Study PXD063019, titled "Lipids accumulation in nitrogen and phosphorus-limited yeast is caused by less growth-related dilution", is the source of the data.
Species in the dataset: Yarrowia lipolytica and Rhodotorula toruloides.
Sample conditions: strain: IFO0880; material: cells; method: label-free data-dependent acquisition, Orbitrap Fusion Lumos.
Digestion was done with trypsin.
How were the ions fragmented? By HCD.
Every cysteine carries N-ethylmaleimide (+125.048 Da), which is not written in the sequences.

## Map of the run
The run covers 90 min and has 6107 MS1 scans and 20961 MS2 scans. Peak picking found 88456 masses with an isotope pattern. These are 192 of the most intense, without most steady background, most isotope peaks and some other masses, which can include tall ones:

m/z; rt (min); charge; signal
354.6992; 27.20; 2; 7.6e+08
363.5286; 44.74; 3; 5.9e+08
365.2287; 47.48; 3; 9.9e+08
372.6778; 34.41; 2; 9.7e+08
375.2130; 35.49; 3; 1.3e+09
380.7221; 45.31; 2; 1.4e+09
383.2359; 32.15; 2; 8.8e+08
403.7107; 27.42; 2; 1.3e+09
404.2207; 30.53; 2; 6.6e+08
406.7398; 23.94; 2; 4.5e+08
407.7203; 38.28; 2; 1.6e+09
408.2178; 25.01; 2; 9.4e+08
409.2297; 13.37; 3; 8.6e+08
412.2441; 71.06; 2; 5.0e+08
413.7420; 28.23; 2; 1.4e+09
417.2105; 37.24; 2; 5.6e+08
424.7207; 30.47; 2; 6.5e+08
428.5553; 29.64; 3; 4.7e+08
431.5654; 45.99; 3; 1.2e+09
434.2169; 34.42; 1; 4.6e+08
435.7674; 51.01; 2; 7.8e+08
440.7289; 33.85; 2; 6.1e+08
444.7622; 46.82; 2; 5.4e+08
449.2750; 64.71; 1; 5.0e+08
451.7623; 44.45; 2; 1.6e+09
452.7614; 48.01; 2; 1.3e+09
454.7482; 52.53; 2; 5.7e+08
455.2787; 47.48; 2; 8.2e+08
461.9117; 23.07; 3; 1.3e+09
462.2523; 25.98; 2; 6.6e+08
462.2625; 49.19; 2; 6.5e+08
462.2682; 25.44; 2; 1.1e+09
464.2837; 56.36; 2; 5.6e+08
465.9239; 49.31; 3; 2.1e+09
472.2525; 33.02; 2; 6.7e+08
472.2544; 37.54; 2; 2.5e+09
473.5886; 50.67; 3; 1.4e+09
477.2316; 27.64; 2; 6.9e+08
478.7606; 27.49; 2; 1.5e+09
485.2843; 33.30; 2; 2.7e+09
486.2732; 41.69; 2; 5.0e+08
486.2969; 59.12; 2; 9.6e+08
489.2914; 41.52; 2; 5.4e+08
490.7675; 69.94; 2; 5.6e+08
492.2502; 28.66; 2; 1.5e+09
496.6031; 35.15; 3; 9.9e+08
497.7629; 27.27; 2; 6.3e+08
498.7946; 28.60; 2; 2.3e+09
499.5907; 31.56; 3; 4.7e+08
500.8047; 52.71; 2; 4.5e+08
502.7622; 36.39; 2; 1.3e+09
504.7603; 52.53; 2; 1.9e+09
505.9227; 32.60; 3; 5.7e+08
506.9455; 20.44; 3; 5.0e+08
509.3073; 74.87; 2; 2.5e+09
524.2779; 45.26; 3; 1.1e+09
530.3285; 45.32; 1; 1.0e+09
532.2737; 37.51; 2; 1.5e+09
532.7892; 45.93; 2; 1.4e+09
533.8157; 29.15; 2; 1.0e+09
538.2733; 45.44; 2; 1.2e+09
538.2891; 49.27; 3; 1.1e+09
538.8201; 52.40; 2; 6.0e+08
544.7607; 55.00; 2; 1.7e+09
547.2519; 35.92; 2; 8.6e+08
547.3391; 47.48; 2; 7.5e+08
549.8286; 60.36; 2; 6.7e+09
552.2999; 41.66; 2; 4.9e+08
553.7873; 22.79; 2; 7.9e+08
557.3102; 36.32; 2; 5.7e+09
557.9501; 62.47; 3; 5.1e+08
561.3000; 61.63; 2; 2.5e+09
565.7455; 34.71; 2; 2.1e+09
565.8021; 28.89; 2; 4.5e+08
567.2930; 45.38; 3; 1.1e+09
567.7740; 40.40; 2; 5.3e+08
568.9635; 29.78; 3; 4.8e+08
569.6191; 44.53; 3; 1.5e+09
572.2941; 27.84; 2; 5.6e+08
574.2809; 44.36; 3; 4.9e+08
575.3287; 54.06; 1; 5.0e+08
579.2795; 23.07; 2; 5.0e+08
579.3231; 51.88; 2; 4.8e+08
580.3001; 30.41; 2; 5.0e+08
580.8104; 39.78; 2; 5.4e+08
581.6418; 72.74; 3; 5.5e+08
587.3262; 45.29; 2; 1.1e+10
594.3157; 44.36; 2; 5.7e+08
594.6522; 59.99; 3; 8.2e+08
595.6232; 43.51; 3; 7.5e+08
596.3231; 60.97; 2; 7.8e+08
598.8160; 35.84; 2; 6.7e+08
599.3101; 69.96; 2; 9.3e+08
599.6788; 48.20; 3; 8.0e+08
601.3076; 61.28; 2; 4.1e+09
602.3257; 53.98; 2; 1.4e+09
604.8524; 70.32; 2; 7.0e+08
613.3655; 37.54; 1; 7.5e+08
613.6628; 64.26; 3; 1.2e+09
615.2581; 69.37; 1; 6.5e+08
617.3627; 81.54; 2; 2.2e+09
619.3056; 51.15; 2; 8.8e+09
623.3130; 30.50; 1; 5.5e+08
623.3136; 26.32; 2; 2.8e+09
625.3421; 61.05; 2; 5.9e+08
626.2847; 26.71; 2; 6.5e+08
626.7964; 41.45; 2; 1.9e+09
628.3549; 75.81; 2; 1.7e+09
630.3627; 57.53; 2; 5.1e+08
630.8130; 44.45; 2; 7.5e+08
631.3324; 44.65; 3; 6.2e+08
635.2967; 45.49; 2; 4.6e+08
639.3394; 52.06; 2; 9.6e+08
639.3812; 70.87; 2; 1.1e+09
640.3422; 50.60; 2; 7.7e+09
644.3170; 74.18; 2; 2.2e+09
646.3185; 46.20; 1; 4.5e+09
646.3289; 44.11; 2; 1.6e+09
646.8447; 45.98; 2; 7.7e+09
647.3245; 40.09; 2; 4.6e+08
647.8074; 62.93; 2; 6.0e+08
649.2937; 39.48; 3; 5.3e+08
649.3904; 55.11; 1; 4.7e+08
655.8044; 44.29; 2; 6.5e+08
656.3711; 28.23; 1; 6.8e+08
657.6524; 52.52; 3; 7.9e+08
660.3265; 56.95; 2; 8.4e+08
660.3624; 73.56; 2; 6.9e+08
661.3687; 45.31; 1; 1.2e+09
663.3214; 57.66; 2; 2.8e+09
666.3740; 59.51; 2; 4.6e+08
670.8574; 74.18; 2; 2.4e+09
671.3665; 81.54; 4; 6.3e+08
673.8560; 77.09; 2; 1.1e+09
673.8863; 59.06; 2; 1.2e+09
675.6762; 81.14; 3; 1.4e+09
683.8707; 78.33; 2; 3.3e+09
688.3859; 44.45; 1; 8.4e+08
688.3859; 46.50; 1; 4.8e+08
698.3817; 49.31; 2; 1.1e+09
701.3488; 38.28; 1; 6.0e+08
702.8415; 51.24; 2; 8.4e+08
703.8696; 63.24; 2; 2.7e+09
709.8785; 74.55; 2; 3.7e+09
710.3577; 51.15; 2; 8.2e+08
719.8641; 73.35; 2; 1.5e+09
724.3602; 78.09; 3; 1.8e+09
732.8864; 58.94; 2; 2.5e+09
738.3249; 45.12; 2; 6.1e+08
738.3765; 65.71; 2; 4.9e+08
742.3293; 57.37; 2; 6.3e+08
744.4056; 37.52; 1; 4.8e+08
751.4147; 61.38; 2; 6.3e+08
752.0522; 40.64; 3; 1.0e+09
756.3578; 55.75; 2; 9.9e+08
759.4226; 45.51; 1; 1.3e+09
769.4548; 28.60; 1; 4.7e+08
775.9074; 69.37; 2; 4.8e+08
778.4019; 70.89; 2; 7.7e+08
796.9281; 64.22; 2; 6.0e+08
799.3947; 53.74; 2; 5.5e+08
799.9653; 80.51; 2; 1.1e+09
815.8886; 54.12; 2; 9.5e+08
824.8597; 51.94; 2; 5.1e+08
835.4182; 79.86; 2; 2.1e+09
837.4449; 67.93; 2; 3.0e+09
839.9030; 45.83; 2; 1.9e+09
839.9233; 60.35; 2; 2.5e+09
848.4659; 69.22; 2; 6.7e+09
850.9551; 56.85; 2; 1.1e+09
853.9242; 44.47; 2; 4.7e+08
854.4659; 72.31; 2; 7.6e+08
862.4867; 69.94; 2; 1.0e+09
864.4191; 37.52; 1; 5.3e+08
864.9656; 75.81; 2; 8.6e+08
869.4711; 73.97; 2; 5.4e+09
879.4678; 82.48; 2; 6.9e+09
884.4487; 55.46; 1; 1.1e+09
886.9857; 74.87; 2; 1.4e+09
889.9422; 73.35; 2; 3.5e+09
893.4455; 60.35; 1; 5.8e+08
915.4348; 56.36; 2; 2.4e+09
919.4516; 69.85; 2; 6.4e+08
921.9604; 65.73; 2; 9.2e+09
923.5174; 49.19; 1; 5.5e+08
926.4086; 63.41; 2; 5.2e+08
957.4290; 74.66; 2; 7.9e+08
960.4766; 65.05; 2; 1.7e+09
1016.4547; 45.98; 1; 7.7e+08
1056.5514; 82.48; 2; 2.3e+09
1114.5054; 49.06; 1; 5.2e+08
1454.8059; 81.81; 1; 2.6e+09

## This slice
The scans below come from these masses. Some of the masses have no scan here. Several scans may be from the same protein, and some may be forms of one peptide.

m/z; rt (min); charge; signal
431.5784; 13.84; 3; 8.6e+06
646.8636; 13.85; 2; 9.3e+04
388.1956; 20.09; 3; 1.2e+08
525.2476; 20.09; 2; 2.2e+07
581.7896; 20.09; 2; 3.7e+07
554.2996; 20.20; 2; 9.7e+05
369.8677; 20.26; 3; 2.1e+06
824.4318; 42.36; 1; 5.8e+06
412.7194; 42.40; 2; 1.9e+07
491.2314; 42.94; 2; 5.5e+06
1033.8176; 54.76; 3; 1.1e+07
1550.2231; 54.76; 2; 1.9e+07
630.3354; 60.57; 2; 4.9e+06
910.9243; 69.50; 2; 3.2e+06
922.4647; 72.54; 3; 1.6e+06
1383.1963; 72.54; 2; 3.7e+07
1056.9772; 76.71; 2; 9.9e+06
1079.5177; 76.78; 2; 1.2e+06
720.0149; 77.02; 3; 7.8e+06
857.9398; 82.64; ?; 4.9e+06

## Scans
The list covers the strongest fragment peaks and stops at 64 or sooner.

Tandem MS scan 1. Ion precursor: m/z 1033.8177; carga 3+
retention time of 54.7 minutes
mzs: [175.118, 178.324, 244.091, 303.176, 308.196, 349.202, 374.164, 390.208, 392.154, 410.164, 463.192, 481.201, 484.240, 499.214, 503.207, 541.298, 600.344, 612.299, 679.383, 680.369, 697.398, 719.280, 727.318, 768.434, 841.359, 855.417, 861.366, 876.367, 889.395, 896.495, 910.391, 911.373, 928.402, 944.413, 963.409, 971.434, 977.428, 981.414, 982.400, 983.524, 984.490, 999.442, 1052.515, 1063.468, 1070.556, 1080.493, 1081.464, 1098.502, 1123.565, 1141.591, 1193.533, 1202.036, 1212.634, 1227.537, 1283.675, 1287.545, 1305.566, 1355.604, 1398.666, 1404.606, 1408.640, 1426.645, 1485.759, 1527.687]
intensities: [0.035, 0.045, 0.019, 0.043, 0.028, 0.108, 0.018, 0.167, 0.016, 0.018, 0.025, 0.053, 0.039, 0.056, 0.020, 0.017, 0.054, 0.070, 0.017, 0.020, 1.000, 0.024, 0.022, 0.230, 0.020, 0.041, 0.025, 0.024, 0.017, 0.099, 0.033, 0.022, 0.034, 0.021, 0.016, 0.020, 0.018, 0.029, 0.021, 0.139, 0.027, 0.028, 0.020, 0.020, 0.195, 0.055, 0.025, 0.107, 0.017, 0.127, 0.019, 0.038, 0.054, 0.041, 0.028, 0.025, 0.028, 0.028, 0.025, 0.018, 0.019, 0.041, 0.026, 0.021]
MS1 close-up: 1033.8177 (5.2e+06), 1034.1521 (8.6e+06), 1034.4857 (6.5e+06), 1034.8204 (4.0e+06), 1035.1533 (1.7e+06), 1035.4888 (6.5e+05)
Matched peaks:
y1 +R: 175.118
y2 +Q: 303.176
y3 +S: 390.208
y5 +PL: 600.344
y6 +P: 697.398
y6++: 349.202
y7 +A: 768.434
y8 +Q: 896.495
y9 +S: 983.524
y10 +S: 1070.556
y11 +A: 1141.591
y12 +A: 1212.634
y13 +A: 1283.675
b2 +EN: 244.091
b5 +PSA: 499.214
b6 +L: 612.299
b7 +D: 727.318
b8 +N: 841.359
b9 +S: 928.402
b10 +A: 999.442
b11 +V: 1098.502
b12 +E: 1227.537
b13 +Q: 1355.604
b14 +A: 1426.645
b15 +T: 1527.687
y6-H2O: 679.383
y6-NH3: 680.369
b4-H2O: 410.164
b5-H2O: 481.201
b9-H2O: 910.391
b9-NH3: 911.373
b10-H2O: 981.414
b10-NH3: 982.400
b11-H2O: 1080.493
b14-H2O: 1408.640
a10: 971.434
int. PPL: 308.196
int. ASSQ: 374.164
int. PSALD: 484.240
Best match: ENPSALDNSAVEQATSSDAAASSQAPPLSQR (confidence 0.99)
From: AMP deaminase (FGENESH: predicted gene_16.110, A0A0K3CQE8)

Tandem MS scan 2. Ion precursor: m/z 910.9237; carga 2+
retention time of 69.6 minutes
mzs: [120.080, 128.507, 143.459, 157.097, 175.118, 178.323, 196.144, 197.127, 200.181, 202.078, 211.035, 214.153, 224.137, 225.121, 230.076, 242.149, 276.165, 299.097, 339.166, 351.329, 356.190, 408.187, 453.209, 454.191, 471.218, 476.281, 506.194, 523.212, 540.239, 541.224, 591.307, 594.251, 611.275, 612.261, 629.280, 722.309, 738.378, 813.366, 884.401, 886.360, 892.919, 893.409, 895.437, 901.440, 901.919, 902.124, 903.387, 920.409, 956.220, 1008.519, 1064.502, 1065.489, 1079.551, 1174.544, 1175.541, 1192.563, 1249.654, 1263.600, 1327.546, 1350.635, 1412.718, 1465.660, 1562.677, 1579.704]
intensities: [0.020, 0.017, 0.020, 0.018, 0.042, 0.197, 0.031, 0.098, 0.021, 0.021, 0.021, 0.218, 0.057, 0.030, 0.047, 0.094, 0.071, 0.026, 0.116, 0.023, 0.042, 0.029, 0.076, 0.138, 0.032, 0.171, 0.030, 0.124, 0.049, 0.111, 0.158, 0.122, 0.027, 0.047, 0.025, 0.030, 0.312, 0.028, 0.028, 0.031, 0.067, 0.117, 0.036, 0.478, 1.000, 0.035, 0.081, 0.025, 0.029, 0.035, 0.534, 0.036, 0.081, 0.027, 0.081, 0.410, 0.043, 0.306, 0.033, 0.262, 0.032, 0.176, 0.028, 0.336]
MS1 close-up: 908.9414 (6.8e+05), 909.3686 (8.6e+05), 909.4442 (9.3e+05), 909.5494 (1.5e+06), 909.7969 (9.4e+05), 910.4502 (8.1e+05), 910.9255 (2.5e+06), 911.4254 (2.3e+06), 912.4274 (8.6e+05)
Matched peaks:
y1 +R: 175.118
y2 +T: 276.165
y4 +SI: 476.281
y5 +D: 591.307
y6 +F: 738.378
y7 +Y: 901.440
y8 +Y: 1064.502
y9 +Q: 1192.563
y10 +A: 1263.600
y11 +S: 1350.635
y12 +D: 1465.660
y13 +N: 1579.704
b2 +QL: 242.149
b3 +N: 356.190
b4 +D: 471.218
b6 +SA: 629.280
b8 +QY: 920.409
y7-NH3: 884.401
y9-H2O: 1174.544
y9-NH3: 1175.541
y13-NH3: 1562.677
b2-H2O: 224.137
b2-NH3: 225.121
b3-NH3: 339.166
b4-H2O: 453.209
b4-NH3: 454.191
b5-H2O: 540.239
b5-NH3: 541.224
b6-H2O: 611.275
b6-NH3: 612.261
b8-NH3: 903.387
b11-H2O: 1327.546
a2: 214.153
precursor-H2O++: 901.919
int. ND: 230.076
Imm-F: 120.080
Best match: QLNDSAQYYFDSITR (confidence 0.99)
From: RHTO0S06e10704g1_1 (RHTO0S_06e10704g, A0A061B3D4)

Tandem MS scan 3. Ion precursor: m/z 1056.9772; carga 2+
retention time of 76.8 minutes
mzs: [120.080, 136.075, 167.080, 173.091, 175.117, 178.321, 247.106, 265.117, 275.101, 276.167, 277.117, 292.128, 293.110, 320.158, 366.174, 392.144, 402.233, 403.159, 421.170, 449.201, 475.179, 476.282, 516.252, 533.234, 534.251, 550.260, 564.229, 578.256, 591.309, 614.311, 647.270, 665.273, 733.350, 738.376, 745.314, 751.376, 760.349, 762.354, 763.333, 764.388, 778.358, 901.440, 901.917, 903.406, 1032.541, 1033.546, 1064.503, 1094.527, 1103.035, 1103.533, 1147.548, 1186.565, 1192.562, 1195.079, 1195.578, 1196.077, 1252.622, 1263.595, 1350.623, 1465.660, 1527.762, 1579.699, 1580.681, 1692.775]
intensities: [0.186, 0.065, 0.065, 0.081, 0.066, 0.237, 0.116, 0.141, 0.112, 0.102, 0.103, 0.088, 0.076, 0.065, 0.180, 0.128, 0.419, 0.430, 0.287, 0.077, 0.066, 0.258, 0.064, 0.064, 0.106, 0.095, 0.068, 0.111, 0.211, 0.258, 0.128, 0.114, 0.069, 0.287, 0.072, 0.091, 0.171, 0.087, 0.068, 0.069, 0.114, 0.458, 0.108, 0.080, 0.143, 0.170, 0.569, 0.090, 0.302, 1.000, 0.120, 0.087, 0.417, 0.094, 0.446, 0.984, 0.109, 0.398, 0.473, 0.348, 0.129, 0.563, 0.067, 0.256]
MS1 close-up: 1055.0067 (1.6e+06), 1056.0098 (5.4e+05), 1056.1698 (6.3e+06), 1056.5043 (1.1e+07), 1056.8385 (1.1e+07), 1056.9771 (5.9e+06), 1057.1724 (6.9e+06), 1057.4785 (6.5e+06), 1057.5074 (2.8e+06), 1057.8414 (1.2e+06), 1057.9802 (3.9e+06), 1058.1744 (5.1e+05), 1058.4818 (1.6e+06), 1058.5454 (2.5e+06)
Against scan 2, the neutral mass is about 292.11 Da heavier. Shared peaks include that scan's y6, y7, y8, y9, y10, y11, y12 and y13. Moved by the same mass: that scan's b2 to 534.251 (b4 here), b4 to 763.333 (b6 here).
Matched peaks:
y1 +R: 175.117
y2 +T: 276.167
y4 +SI: 476.282
y5 +D: 591.309
y6 +F: 738.376
y7 +Y: 901.440
y8 +Y: 1064.503
y9 +Q: 1192.562
y10 +A: 1263.595
y11 +S: 1350.623
y12 +D: 1465.660
y13 +N: 1579.699
y14 +L: 1692.775
b2 +EY: 293.110
b3 +Q: 421.170
b4 +L: 534.251
b6 +ND: 763.333
y15-H2O++: 901.917
b2-H2O: 275.101
b3-H2O: 403.159
b6-H2O: 745.314
a2: 265.117
int. YQ: 292.128
Imm-F: 120.080
Imm-Y: 136.075
Best match: EYQLNDSAQYYFDSITR (confidence 0.99)
From: RHTO0S06e10704g1_1 (RHTO0S_06e10704g, A0A061B3D4)

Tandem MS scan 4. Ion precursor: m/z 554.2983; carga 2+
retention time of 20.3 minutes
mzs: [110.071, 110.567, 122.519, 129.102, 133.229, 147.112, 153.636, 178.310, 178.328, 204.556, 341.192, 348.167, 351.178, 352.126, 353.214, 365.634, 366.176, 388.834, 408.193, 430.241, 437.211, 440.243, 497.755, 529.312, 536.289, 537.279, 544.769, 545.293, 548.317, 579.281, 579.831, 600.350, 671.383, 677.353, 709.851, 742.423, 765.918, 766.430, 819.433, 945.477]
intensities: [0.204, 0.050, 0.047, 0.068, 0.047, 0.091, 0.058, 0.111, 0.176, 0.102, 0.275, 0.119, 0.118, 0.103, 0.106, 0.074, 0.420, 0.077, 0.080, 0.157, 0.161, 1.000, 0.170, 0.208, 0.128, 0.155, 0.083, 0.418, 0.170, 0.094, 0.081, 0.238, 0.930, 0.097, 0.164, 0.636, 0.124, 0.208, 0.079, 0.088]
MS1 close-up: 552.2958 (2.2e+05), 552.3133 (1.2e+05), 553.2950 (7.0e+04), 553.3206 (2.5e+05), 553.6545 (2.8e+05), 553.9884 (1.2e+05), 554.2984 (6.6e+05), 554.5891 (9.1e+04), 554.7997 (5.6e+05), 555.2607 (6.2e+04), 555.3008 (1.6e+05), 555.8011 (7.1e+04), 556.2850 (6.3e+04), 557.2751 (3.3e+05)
Matched peaks:
y4: 430.241
y5 +V: 529.312
y6 +A: 600.350
y7 +A: 671.383
y8 +A: 742.423
y9++ +H: 440.243
y10++ +D: 497.755
b3 +LDH: 366.176
b4 +A: 437.211
b6 +AA: 579.281
y3-H2O: 341.192
b3-H2O: 348.167
precursor-H2O++: 545.293
int. HAAA: 351.178
Imm-H: 110.071
Best match: LDHAAAVASPR (confidence 0.99)
From: histidine kinase (FGENESH: predicted gene_5.592, A0A0K3CJ16)

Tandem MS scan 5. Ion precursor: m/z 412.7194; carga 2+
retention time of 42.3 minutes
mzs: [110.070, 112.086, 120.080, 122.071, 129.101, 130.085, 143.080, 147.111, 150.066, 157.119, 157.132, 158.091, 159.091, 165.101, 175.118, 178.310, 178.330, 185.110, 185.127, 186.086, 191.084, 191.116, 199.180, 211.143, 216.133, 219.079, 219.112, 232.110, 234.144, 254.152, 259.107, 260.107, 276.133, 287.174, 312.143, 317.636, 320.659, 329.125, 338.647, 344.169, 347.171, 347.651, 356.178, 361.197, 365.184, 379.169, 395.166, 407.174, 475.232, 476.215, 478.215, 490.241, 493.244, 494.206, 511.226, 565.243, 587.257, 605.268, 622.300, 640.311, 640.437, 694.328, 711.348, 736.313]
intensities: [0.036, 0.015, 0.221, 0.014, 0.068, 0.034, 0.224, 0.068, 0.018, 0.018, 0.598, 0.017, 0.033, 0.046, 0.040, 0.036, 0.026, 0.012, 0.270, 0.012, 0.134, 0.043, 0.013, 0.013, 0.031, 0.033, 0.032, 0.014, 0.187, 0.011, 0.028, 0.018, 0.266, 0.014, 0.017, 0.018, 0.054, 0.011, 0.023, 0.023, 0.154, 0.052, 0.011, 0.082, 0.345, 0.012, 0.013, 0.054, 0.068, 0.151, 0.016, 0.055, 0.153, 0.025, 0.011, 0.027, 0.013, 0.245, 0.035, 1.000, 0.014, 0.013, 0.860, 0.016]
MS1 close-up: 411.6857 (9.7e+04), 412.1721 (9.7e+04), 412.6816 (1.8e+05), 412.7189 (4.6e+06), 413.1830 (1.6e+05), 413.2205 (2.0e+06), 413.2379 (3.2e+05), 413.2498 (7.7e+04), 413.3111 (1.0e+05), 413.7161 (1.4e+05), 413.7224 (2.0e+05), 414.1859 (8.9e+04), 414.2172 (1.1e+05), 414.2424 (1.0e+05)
Matched peaks:
y1 +K: 147.111
y2 +S: 234.144
y3 +M: 365.184
y4 +Q: 493.244
y5 +F: 640.311
y5++: 320.659
y6 +A: 711.348
y6++: 356.178
b2 +LA: 185.127
y1-H2O: 129.101
y1-NH3: 130.085
y2-H2O: 216.133
y3-H2O: 347.171
y4-H2O: 475.232
y4-NH3: 476.215
y5-H2O: 622.300
y5-NH3++: 312.143
y6-NH3: 694.328
a2: 157.132
int. MS-CO: 191.084
int. AF-CO: 191.116
int. MS: 219.079
int. AF: 219.112
int. QM-CO: 232.110
int. QM: 260.107
int. FQ: 276.133
int. FQM: 407.174
int. FQMS: 494.206
Imm-F: 120.080
Best match: LAFQMSK (confidence 0.99)
From: non-specific serine/threonine protein kinase (FGENESH: predicted gene_6.224, A0A0K3CJT3)

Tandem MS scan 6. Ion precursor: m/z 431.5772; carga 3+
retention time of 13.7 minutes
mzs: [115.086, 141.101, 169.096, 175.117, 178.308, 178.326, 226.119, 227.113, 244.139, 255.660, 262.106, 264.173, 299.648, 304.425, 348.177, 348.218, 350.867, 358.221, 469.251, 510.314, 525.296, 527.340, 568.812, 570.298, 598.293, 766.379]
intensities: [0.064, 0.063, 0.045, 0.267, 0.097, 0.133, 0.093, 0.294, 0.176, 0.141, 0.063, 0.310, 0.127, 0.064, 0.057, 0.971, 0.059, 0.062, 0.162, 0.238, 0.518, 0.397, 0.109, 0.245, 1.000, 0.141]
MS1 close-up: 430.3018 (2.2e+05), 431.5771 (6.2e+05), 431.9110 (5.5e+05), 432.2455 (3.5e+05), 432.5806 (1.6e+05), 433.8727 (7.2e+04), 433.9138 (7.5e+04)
Matched peaks:
y1 +R: 175.117
y4 +PVR: 527.340
y4++: 264.173
y6++ +PA: 348.218
y9++ +PQE: 525.296
b2 +SR: 244.139
b4 +PQ: 469.251
b5 +E: 598.293
b5++: 299.648
b6++ +P: 348.177
b7 +A: 766.379
y4-NH3: 510.314
y4-NH3++: 255.660
b2-NH3: 227.113
a5: 570.298
int. PA-CO: 141.101
int. PA: 169.096
int. PQ: 226.119
Best match: SRPQEPAPVRR (confidence 0.99)
From: FGENESH: predicted gene_7.162 protein (FGENESH: predicted gene_7.162, A0A0K3CL34)

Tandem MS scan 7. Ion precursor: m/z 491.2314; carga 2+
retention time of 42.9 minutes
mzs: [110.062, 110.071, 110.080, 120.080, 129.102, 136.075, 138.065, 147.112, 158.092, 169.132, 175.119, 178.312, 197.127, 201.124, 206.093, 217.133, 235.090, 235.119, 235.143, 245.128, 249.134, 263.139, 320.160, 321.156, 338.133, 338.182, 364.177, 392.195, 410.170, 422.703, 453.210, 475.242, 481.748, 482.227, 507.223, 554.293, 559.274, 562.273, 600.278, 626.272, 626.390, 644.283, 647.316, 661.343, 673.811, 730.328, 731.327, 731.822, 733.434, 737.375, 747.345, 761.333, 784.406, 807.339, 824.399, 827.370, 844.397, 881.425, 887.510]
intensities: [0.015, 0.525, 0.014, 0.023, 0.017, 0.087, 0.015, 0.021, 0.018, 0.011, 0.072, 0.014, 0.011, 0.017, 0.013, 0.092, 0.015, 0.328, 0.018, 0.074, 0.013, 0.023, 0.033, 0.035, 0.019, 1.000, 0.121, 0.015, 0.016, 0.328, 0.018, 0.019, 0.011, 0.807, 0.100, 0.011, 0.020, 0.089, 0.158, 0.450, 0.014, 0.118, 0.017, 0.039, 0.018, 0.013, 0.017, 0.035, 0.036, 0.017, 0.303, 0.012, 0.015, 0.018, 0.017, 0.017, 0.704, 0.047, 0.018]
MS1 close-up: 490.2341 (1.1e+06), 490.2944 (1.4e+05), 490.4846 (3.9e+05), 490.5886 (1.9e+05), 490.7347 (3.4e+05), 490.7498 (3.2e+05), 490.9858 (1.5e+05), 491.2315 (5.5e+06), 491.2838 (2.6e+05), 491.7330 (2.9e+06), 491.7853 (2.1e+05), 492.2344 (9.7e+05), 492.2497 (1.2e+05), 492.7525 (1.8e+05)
Matched peaks:
y1 +R: 175.119
y2 +Y: 338.182
y3 +D: 453.210
y4 +F: 600.278
y5 +F: 747.345
y6 +P: 844.397
y6++: 422.703
b2 +HP: 235.119
b5 +FFD: 644.283
b6 +Y: 807.339
y1-NH3: 158.092
y2-NH3: 321.156
y6-NH3: 827.370
b3-H2O: 364.177
b5-H2O: 626.272
precursor-H2O++: 482.227
int. PF-CO: 217.133
int. PF: 245.128
int. PFF: 392.195
int. FFD: 410.170
int. PFFD: 507.223
Imm-H: 110.071
Imm-F: 120.080
Imm-Y: 136.075
Best match: HPFFDYR (confidence 0.99)
From: AMP deaminase (FGENESH: predicted gene_16.110, A0A0K3CQE8)

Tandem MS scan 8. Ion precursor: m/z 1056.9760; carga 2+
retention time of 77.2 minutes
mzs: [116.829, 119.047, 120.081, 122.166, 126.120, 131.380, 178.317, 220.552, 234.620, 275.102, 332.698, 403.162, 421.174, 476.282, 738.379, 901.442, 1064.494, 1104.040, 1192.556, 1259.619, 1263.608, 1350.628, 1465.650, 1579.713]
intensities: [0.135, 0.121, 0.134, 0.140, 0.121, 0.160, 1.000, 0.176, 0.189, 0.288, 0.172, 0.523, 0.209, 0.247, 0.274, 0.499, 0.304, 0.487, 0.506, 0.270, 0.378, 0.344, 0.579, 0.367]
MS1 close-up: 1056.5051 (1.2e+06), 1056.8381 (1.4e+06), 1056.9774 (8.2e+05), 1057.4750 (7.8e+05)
The same precursor as scan 3 and at about the same time. Shared peaks include scan 3's y6, y7, y8, y9, y10, y11, y12 and y13.
Matched peaks:
y4: 476.282
y6 +FD: 738.379
y7 +Y: 901.442
y8 +Y: 1064.494
y9 +Q: 1192.556
y10 +A: 1263.608
y11 +S: 1350.628
y12 +D: 1465.650
y13 +N: 1579.713
b3 +EYQ: 421.174
b2-H2O: 275.102
b3-H2O: 403.162
Imm-F: 120.081
Best match: EYQLNDSAQYYFDSITR (confidence 0.99)
From: RHTO0S06e10704g1_1 (RHTO0S_06e10704g, A0A061B3D4)

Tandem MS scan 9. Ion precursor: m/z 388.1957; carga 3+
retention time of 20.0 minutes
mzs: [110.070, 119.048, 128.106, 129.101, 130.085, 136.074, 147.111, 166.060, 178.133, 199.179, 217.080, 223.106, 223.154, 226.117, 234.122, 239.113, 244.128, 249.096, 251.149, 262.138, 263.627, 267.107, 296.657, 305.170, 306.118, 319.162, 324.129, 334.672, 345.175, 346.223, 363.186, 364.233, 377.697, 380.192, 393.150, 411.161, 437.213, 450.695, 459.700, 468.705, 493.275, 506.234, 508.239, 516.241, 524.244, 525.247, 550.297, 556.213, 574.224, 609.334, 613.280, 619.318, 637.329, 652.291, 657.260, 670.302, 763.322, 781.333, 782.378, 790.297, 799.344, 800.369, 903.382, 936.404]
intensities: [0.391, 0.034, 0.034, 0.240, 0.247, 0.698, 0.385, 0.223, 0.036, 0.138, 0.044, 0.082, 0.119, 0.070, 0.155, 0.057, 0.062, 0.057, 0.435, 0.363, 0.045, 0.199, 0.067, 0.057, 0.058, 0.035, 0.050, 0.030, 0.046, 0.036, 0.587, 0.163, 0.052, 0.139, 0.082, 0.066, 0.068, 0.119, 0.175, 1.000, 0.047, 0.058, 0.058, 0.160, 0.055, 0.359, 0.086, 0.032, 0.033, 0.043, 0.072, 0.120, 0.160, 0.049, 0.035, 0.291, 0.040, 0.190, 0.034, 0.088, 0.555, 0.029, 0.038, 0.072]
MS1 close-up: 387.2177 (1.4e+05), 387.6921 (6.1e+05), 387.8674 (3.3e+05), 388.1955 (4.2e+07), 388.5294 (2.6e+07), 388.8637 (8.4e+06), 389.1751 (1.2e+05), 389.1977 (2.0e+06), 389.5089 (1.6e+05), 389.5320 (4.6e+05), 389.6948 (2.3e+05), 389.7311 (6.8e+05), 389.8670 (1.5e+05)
Matched peaks:
y1 +K: 147.111
y2 +D: 262.138
y3 +T: 363.186
y4++ +Y: 263.627
y5 +S: 613.280
y6 +G: 670.302
y7 +E: 799.344
y8 +H: 936.404
y8++: 468.705
y9++ +I: 525.247
b3 +LIH: 364.233
b4 +E: 493.275
b5 +G: 550.297
b6 +S: 637.329
y1-H2O: 129.101
y1-NH3: 130.085
y2-H2O: 244.128
y3-H2O: 345.175
y4-H2O: 508.239
y6-H2O: 652.291
y7-H2O: 781.333
y8-H2O++: 459.700
y9-H2O++: 516.241
b3-H2O: 346.223
b6-H2O: 619.318
b7-H2O: 782.378
a2: 199.179
a6: 609.334
int. TD: 217.080
int. IH-CO: 223.154
int. HE-CO: 239.113
int. HE-H2O: 249.096
int. IH: 251.149
int. HE: 267.107
int. HEG-H2O: 306.118
int. HEG: 324.129
int. IHE: 380.192
int. HEGS: 411.161
int. IHEG: 437.213
Imm-H: 110.070
Imm-Y: 136.074
Best match: LIHEGSYTDK (confidence 0.99)
From: RHTO0S06e10704g1_1 (RHTO0S_06e10704g, A0A061B3D4)

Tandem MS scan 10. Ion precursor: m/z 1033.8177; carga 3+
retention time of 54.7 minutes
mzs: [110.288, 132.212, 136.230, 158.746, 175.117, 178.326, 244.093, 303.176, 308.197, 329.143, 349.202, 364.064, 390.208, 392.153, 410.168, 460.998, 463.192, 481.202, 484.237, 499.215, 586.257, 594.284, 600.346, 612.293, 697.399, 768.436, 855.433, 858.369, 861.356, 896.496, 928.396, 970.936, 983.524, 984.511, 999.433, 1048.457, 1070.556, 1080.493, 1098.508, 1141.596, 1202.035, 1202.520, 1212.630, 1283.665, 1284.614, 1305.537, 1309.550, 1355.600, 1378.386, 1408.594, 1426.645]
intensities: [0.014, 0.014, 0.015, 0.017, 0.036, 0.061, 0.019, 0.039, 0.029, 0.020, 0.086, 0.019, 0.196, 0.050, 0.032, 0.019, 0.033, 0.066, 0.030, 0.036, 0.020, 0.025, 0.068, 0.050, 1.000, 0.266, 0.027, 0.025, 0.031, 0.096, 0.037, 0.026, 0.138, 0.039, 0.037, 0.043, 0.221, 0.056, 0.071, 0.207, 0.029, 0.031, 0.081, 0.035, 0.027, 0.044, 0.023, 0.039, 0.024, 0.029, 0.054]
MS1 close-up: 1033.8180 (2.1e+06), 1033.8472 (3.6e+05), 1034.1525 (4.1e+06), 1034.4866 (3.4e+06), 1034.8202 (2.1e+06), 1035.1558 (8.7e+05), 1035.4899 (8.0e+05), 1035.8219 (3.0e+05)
Same precursor as scan 1 and at about the same time. Shared peaks include that scan's y6++, y7, y8, y9, y10, y11, y12 and y13.
Matched peaks:
y1 +R: 175.117
y2 +Q: 303.176
y3 +S: 390.208
y5 +PL: 600.346
y6 +P: 697.399
y6++: 349.202
y7 +A: 768.436
y8 +Q: 896.496
y9 +S: 983.524
y10 +S: 1070.556
y11 +A: 1141.596
y12 +A: 1212.630
y13 +A: 1283.665
b2 +EN: 244.093
b5 +PSA: 499.215
b6 +L: 612.293
b9 +DNS: 928.396
b10 +A: 999.433
b11 +V: 1098.508
b13 +EQ: 1355.600
b14 +A: 1426.645
b4-H2O: 410.168
b5-H2O: 481.202
b6-H2O: 594.284
b11-H2O: 1080.493
int. PPL: 308.197
int. EQA: 329.143
int. PSALD: 484.237
Best match: ENPSALDNSAVEQATSSDAAASSQAPPLSQR (confidence 0.99)
From: AMP deaminase (FGENESH: predicted gene_16.110, A0A0K3CQE8)

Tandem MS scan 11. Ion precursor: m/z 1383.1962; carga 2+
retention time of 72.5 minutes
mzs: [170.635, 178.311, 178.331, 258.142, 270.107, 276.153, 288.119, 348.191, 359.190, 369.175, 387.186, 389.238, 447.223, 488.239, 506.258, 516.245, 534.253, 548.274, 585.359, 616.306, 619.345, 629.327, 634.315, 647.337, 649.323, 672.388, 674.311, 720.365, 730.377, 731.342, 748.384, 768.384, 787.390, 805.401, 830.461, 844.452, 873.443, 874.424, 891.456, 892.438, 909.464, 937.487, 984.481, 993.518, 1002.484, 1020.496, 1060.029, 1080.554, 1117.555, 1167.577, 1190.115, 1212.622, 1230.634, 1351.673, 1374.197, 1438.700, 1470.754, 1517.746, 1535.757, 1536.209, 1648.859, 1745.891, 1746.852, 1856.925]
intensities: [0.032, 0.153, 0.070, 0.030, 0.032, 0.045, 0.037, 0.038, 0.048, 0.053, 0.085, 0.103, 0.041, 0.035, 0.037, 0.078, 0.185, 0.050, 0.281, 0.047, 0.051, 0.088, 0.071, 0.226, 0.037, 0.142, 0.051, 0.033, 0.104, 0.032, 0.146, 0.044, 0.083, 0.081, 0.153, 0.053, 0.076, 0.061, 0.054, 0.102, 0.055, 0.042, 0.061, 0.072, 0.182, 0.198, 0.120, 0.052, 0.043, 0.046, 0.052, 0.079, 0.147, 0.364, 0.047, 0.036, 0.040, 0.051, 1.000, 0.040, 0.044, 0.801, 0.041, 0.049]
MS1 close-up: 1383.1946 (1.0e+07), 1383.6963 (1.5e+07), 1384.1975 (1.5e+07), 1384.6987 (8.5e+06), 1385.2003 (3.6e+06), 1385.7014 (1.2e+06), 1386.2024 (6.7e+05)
Matched peaks:
y2 +EK: 276.153
y3 +I: 389.238
y5 +PV: 585.359
y6 +S: 672.388
y8 +GT: 830.461
y9 +Y: 993.518
y10 +S: 1080.554
y11 +S: 1167.577
y13 +PS: 1351.673
y14 +S: 1438.700
y15 +P: 1535.757
y15++: 768.384
y16 +L: 1648.859
y17 +P: 1745.891
y17++: 873.443
y18++ +Q: 937.487
y21++ +TGS: 1060.029
y23++ +FI: 1190.115
b3 +ADT: 288.119
b4 +V: 387.186
b5 +F: 534.253
b6 +I: 647.337
b7 +T: 748.384
b8 +G: 805.401
b9 +S: 892.438
b10 +Q: 1020.496
b11 +P: 1117.555
b12 +L: 1230.634
y2-H2O: 258.142
y15-H2O: 1517.746
y18-NH3: 1856.925
b3-H2O: 270.107
b4-H2O: 369.175
b5-H2O: 516.245
b6-H2O: 629.327
b7-H2O: 730.377
b8-H2O: 787.390
b9-H2O: 874.424
b10-H2O: 1002.484
b12-H2O: 1212.622
a4: 359.190
a5: 506.258
a6: 619.345
precursor-H2O++: 1374.197
int. TVF: 348.191
Best match: ADTVFITGSQPLPSPSSSYGTSPVIEK (confidence 0.99)
From: non-specific serine/threonine protein kinase (FGENESH: predicted gene_6.224, A0A0K3CJT3)

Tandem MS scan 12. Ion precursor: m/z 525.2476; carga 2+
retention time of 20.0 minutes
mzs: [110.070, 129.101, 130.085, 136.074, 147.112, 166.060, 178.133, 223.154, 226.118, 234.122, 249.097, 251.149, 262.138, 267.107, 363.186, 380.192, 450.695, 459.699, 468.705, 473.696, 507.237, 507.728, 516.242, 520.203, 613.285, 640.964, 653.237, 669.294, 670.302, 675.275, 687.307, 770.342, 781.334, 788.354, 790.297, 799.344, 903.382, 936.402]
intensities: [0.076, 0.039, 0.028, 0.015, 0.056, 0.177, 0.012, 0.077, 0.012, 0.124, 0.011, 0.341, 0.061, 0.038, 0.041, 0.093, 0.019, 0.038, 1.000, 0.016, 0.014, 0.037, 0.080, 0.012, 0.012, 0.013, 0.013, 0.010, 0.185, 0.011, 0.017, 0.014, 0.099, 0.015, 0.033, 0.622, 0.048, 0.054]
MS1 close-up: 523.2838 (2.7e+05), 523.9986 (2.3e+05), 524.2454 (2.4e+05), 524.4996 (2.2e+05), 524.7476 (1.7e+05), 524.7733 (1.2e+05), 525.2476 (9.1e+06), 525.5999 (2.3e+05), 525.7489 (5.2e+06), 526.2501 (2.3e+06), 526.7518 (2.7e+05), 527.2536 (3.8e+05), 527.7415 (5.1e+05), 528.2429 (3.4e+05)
Against scan 9, this peptide measures about 113.08 Da lighter. The two peak together, so the shorter may have broken off the longer in the ion source. The peaks in common include scan 9's y1, y2, y3, y5, y6, y7, y8 and y8++. Shifted by that mass: scan 9's b3 to 251.149 (b2 here), b4 to 380.192 (b3 here).
Matched peaks:
y1 +K: 147.112
y2 +D: 262.138
y3 +T: 363.186
y5 +SY: 613.285
y6 +G: 670.302
y7 +E: 799.344
y8 +H: 936.402
y8++: 468.705
b2 +IH: 251.149
b3 +E: 380.192
b6 +GSY: 687.307
b7 +T: 788.354
b8 +D: 903.382
y1-H2O: 129.101
y1-NH3: 130.085
y7-H2O: 781.334
y8-H2O++: 459.699
b6-H2O: 669.294
b7-H2O: 770.342
a2: 223.154
precursor-H2O++: 516.242
int. HE-H2O: 249.097
int. HE: 267.107
Imm-H: 110.070
Imm-Y: 136.074
Best match: IHEGSYTDK (confidence 0.99)
From: RHTO0S06e10704g1_1 (RHTO0S_06e10704g, A0A061B3D4)

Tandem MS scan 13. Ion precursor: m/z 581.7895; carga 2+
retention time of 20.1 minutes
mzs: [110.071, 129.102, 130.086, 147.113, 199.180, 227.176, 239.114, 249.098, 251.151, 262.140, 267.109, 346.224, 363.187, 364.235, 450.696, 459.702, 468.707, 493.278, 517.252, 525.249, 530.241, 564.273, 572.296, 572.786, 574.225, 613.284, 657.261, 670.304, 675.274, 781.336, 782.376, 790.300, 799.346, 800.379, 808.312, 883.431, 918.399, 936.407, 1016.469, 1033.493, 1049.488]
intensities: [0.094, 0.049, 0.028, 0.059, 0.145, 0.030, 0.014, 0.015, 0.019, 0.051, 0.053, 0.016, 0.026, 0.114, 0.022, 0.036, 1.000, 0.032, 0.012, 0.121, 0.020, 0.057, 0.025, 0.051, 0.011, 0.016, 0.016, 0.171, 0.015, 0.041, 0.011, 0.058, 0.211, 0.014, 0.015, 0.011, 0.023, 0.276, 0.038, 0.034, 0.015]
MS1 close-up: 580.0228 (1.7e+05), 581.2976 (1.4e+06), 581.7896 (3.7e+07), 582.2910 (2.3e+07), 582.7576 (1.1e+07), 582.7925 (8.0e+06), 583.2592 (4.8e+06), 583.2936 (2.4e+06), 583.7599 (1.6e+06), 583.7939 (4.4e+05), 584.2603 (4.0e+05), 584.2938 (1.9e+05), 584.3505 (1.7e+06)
The same neutral mass as scan 9, in a different charge state and at about the same time. Shared peaks include scan 9's y2, y3, y5, y6, y7, y8, y8++ and y9++.
Matched peaks:
y1 +K: 147.113
y2 +D: 262.140
y3 +T: 363.187
y5 +SY: 613.284
y6 +G: 670.304
y7 +E: 799.346
y8 +H: 936.407
y8++: 468.707
y9 +I: 1049.488
y9++: 525.249
b2 +LI: 227.176
b3 +H: 364.235
b4 +E: 493.278
b9: 1016.469
y1-H2O: 129.102
y1-NH3: 130.086
y7-H2O: 781.336
y8-H2O: 918.399
y8-H2O++: 459.702
b3-H2O: 346.224
b7-H2O: 782.376
b8-H2O: 883.431
a2: 199.180
precursor-H2O++: 572.786
int. HE-CO: 239.114
int. HE-H2O: 249.098
int. IH: 251.151
int. HE: 267.109
Imm-H: 110.071
Best match: LIHEGSYTDK (confidence 0.99)
From: RHTO0S06e10704g1_1 (RHTO0S_06e10704g, A0A061B3D4)

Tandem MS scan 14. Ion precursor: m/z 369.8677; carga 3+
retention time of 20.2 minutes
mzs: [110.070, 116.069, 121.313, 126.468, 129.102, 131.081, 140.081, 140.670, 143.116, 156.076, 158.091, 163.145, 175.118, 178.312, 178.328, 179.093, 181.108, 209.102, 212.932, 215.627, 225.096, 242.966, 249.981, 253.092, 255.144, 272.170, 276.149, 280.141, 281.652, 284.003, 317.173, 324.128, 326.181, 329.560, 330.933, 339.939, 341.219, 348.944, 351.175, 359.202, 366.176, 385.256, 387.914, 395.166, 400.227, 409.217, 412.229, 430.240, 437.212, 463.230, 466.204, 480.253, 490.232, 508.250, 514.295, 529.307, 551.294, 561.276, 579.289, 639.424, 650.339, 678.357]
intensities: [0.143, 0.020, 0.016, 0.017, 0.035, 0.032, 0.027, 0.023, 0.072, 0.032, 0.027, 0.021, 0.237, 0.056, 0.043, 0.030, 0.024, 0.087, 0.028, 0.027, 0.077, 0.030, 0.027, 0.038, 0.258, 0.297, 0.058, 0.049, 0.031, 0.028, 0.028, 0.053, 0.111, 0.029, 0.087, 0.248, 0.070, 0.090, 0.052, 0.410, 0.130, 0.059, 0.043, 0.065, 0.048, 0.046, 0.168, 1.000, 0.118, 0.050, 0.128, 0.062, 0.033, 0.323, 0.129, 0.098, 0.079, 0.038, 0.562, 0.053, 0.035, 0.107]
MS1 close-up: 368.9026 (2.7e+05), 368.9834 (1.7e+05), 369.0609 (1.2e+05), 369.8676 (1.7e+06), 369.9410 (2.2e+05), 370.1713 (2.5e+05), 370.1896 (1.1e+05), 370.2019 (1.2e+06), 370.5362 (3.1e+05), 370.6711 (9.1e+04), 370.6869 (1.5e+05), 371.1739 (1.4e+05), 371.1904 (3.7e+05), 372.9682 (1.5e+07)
The same neutral mass as scan 4, at another charge and at about the same time. Recurring here: that scan's b3, b4, b6, y4 and y5.
Matched peaks:
y1 +R: 175.118
y2 +P: 272.170
y3 +S: 359.202
y4 +A: 430.240
y5 +V: 529.307
b3 +LDH: 366.176
b4 +A: 437.212
b5 +A: 508.250
b6 +A: 579.289
b7 +V: 678.357
y1-NH3: 158.091
y2-NH3: 255.144
y4-H2O: 412.229
b6-H2O: 561.276
a4: 409.217
a5: 480.253
a6: 551.294
int. HA-CO: 181.108
int. HA: 209.102
int. DH-CO: 225.096
int. DH: 253.092
int. HAA: 280.141
int. DHA: 324.128
int. HAAA: 351.175
int. DHAA: 395.166
Imm-H: 110.070
Best match: LDHAAAVASPR (confidence 0.99)
From: histidine kinase (FGENESH: predicted gene_5.592, A0A0K3CJ16)

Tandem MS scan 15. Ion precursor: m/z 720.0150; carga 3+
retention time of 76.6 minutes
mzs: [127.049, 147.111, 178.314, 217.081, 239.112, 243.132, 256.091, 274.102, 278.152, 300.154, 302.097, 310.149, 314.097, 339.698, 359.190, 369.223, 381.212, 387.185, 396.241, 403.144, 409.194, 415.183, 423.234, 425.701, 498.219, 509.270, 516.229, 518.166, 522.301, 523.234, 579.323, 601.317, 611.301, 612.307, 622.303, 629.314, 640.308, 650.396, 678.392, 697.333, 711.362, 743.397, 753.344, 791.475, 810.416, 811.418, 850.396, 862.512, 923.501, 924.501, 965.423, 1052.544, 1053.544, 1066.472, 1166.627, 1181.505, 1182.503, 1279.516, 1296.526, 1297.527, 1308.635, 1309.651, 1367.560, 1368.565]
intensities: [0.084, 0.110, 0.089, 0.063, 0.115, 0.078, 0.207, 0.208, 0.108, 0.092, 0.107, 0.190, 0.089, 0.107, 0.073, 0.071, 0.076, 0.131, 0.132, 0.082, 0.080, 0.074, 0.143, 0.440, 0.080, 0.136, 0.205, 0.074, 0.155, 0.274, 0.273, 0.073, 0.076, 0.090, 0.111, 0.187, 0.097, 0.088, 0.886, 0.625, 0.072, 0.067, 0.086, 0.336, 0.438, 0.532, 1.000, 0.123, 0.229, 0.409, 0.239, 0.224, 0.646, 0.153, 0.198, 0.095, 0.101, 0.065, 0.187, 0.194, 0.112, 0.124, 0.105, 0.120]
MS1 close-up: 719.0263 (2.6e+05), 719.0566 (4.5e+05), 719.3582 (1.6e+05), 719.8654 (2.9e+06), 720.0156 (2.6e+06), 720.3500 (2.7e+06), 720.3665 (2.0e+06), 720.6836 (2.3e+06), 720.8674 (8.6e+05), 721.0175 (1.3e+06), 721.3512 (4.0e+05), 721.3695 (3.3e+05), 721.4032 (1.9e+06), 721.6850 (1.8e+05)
Matched peaks:
y1 +K: 147.111
y2 +M: 278.152
y3 +M: 409.194
y4 +N: 523.234
y5 +V: 622.303
y6 +M: 753.344
y7 +P: 850.396
y7++: 425.701
y8 +D: 965.423
y9 +T: 1066.472
y10 +D: 1181.505
y11 +D: 1296.526
y12 +A: 1367.560
b2 +TH: 239.112
b3 +A: 310.149
b4 +I: 423.234
b5 +V: 522.301
b6 +G: 579.323
b7 +V: 678.392
b7++: 339.698
b8 +L: 791.475
b8++: 396.241
b9 +A: 862.512
b13: 1308.635
a7: 650.396
int. DT: 217.081
int. LAD: 300.154
int. ADD: 302.097
int. ADDT: 403.144
int. LADD: 415.183
y10 iso1: 1182.503
y11 iso1: 1297.527
y12 iso1: 1368.565
Best match: THAIVGVLADDTDPMVNMMK (confidence 0.99)
From: 26S proteasome regulatory subunit 4 homolog (AAT19DRAFT_11458, A0A2S9ZWU1)

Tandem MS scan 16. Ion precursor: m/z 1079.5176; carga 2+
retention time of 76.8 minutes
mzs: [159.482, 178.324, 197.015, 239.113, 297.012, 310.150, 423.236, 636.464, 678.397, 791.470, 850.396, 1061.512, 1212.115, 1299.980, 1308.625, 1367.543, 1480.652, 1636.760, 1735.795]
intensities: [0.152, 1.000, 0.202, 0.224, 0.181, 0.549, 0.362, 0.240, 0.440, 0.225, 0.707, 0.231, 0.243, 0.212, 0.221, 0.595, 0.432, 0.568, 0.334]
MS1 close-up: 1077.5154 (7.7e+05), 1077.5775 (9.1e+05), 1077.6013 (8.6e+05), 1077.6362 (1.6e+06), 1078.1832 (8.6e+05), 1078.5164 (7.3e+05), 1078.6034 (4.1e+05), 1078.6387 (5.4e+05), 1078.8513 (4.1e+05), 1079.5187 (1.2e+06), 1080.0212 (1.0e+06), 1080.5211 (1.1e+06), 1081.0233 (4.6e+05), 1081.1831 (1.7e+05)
The same neutral mass as scan 15, at another charge and at about the same time. Recurring here: scan 15's b2, b3, b4, b7, b8, b13, y7 and y12.
Matched peaks:
y7: 850.396
y12: 1367.543
y13 +L: 1480.652
y15 +GV: 1636.760
y16 +V: 1735.795
b2 +TH: 239.113
b3 +A: 310.150
b4 +I: 423.236
b7 +VGV: 678.397
b8 +L: 791.470
b13: 1308.625
Best match: THAIVGVLADDTDPMVNMMK (confidence 0.90)
From: 26S proteasome regulatory subunit 4 homolog (AAT19DRAFT_11458, A0A2S9ZWU1)

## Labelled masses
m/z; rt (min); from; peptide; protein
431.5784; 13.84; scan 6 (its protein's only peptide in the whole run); SRPQEPAPVRR; FGENESH: predicted gene_7.162 protein (A0A0K3CL34) (rests on one peptide)
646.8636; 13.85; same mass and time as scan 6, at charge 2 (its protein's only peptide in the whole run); SRPQEPAPVRR; FGENESH: predicted gene_7.162 protein (A0A0K3CL34) (rests on one peptide)
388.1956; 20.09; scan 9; LIHEGSYTDK; RHTO0S06e10704g1_1 (A0A061B3D4)
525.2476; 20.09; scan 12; IHEGSYTDK; RHTO0S06e10704g1_1 (A0A061B3D4)
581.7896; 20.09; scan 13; LIHEGSYTDK; RHTO0S06e10704g1_1 (A0A061B3D4)
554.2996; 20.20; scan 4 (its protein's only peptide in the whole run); LDHAAAVASPR; histidine kinase (A0A0K3CJ16) (rests on one peptide)
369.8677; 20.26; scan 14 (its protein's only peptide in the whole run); LDHAAAVASPR; histidine kinase (A0A0K3CJ16) (rests on one peptide)
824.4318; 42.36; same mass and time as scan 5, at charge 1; LAFQMSK; non-specific serine/threonine protein kinase (A0A0K3CJT3)
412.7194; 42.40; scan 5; LAFQMSK; non-specific serine/threonine protein kinase (A0A0K3CJT3)
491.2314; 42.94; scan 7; HPFFDYR; AMP deaminase (A0A0K3CQE8)
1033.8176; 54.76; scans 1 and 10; ENPSALDNSAVEQATSSDAAASSQAPPLSQR; AMP deaminase (A0A0K3CQE8)
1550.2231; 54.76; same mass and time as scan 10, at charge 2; ENPSALDNSAVEQATSSDAAASSQAPPLSQR; AMP deaminase (A0A0K3CQE8)
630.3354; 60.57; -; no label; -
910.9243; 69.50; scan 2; QLNDSAQYYFDSITR; RHTO0S06e10704g1_1 (A0A061B3D4)
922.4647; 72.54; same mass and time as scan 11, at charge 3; ADTVFITGSQPLPSPSSSYGTSPVIEK; non-specific serine/threonine protein kinase (A0A0K3CJT3)
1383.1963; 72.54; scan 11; ADTVFITGSQPLPSPSSSYGTSPVIEK; non-specific serine/threonine protein kinase (A0A0K3CJT3)
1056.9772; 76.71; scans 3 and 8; EYQLNDSAQYYFDSITR; RHTO0S06e10704g1_1 (A0A061B3D4)
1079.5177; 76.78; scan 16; THAIVGVLADDTDPMVNMMK; 26S proteasome regulatory subunit 4 homolog (A0A2S9ZWU1)
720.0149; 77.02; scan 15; THAIVGVLADDTDPMVNMMK; 26S proteasome regulatory subunit 4 homolog (A0A2S9ZWU1)
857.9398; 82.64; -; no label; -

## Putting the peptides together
- Scans 1, 7 and 10: 2 peptides of AMP deaminase (FGENESH: predicted gene_16.110, A0A0K3CQE8). These scans cover residues 37-43 and 865-895 of its 934 residues.
- Scans 2, 3, 8, 9, 12 and 13: 4 peptides of RHTO0S06e10704g1_1 (RHTO0S_06e10704g, A0A061B3D4). These scans cover residues 56-65 and 146-162 of its 354 residues.
- Scans 5 and 11: 2 peptides of non-specific serine/threonine protein kinase (FGENESH: predicted gene_6.224, A0A0K3CJT3). These scans cover residues 383-416 of its 823 residues.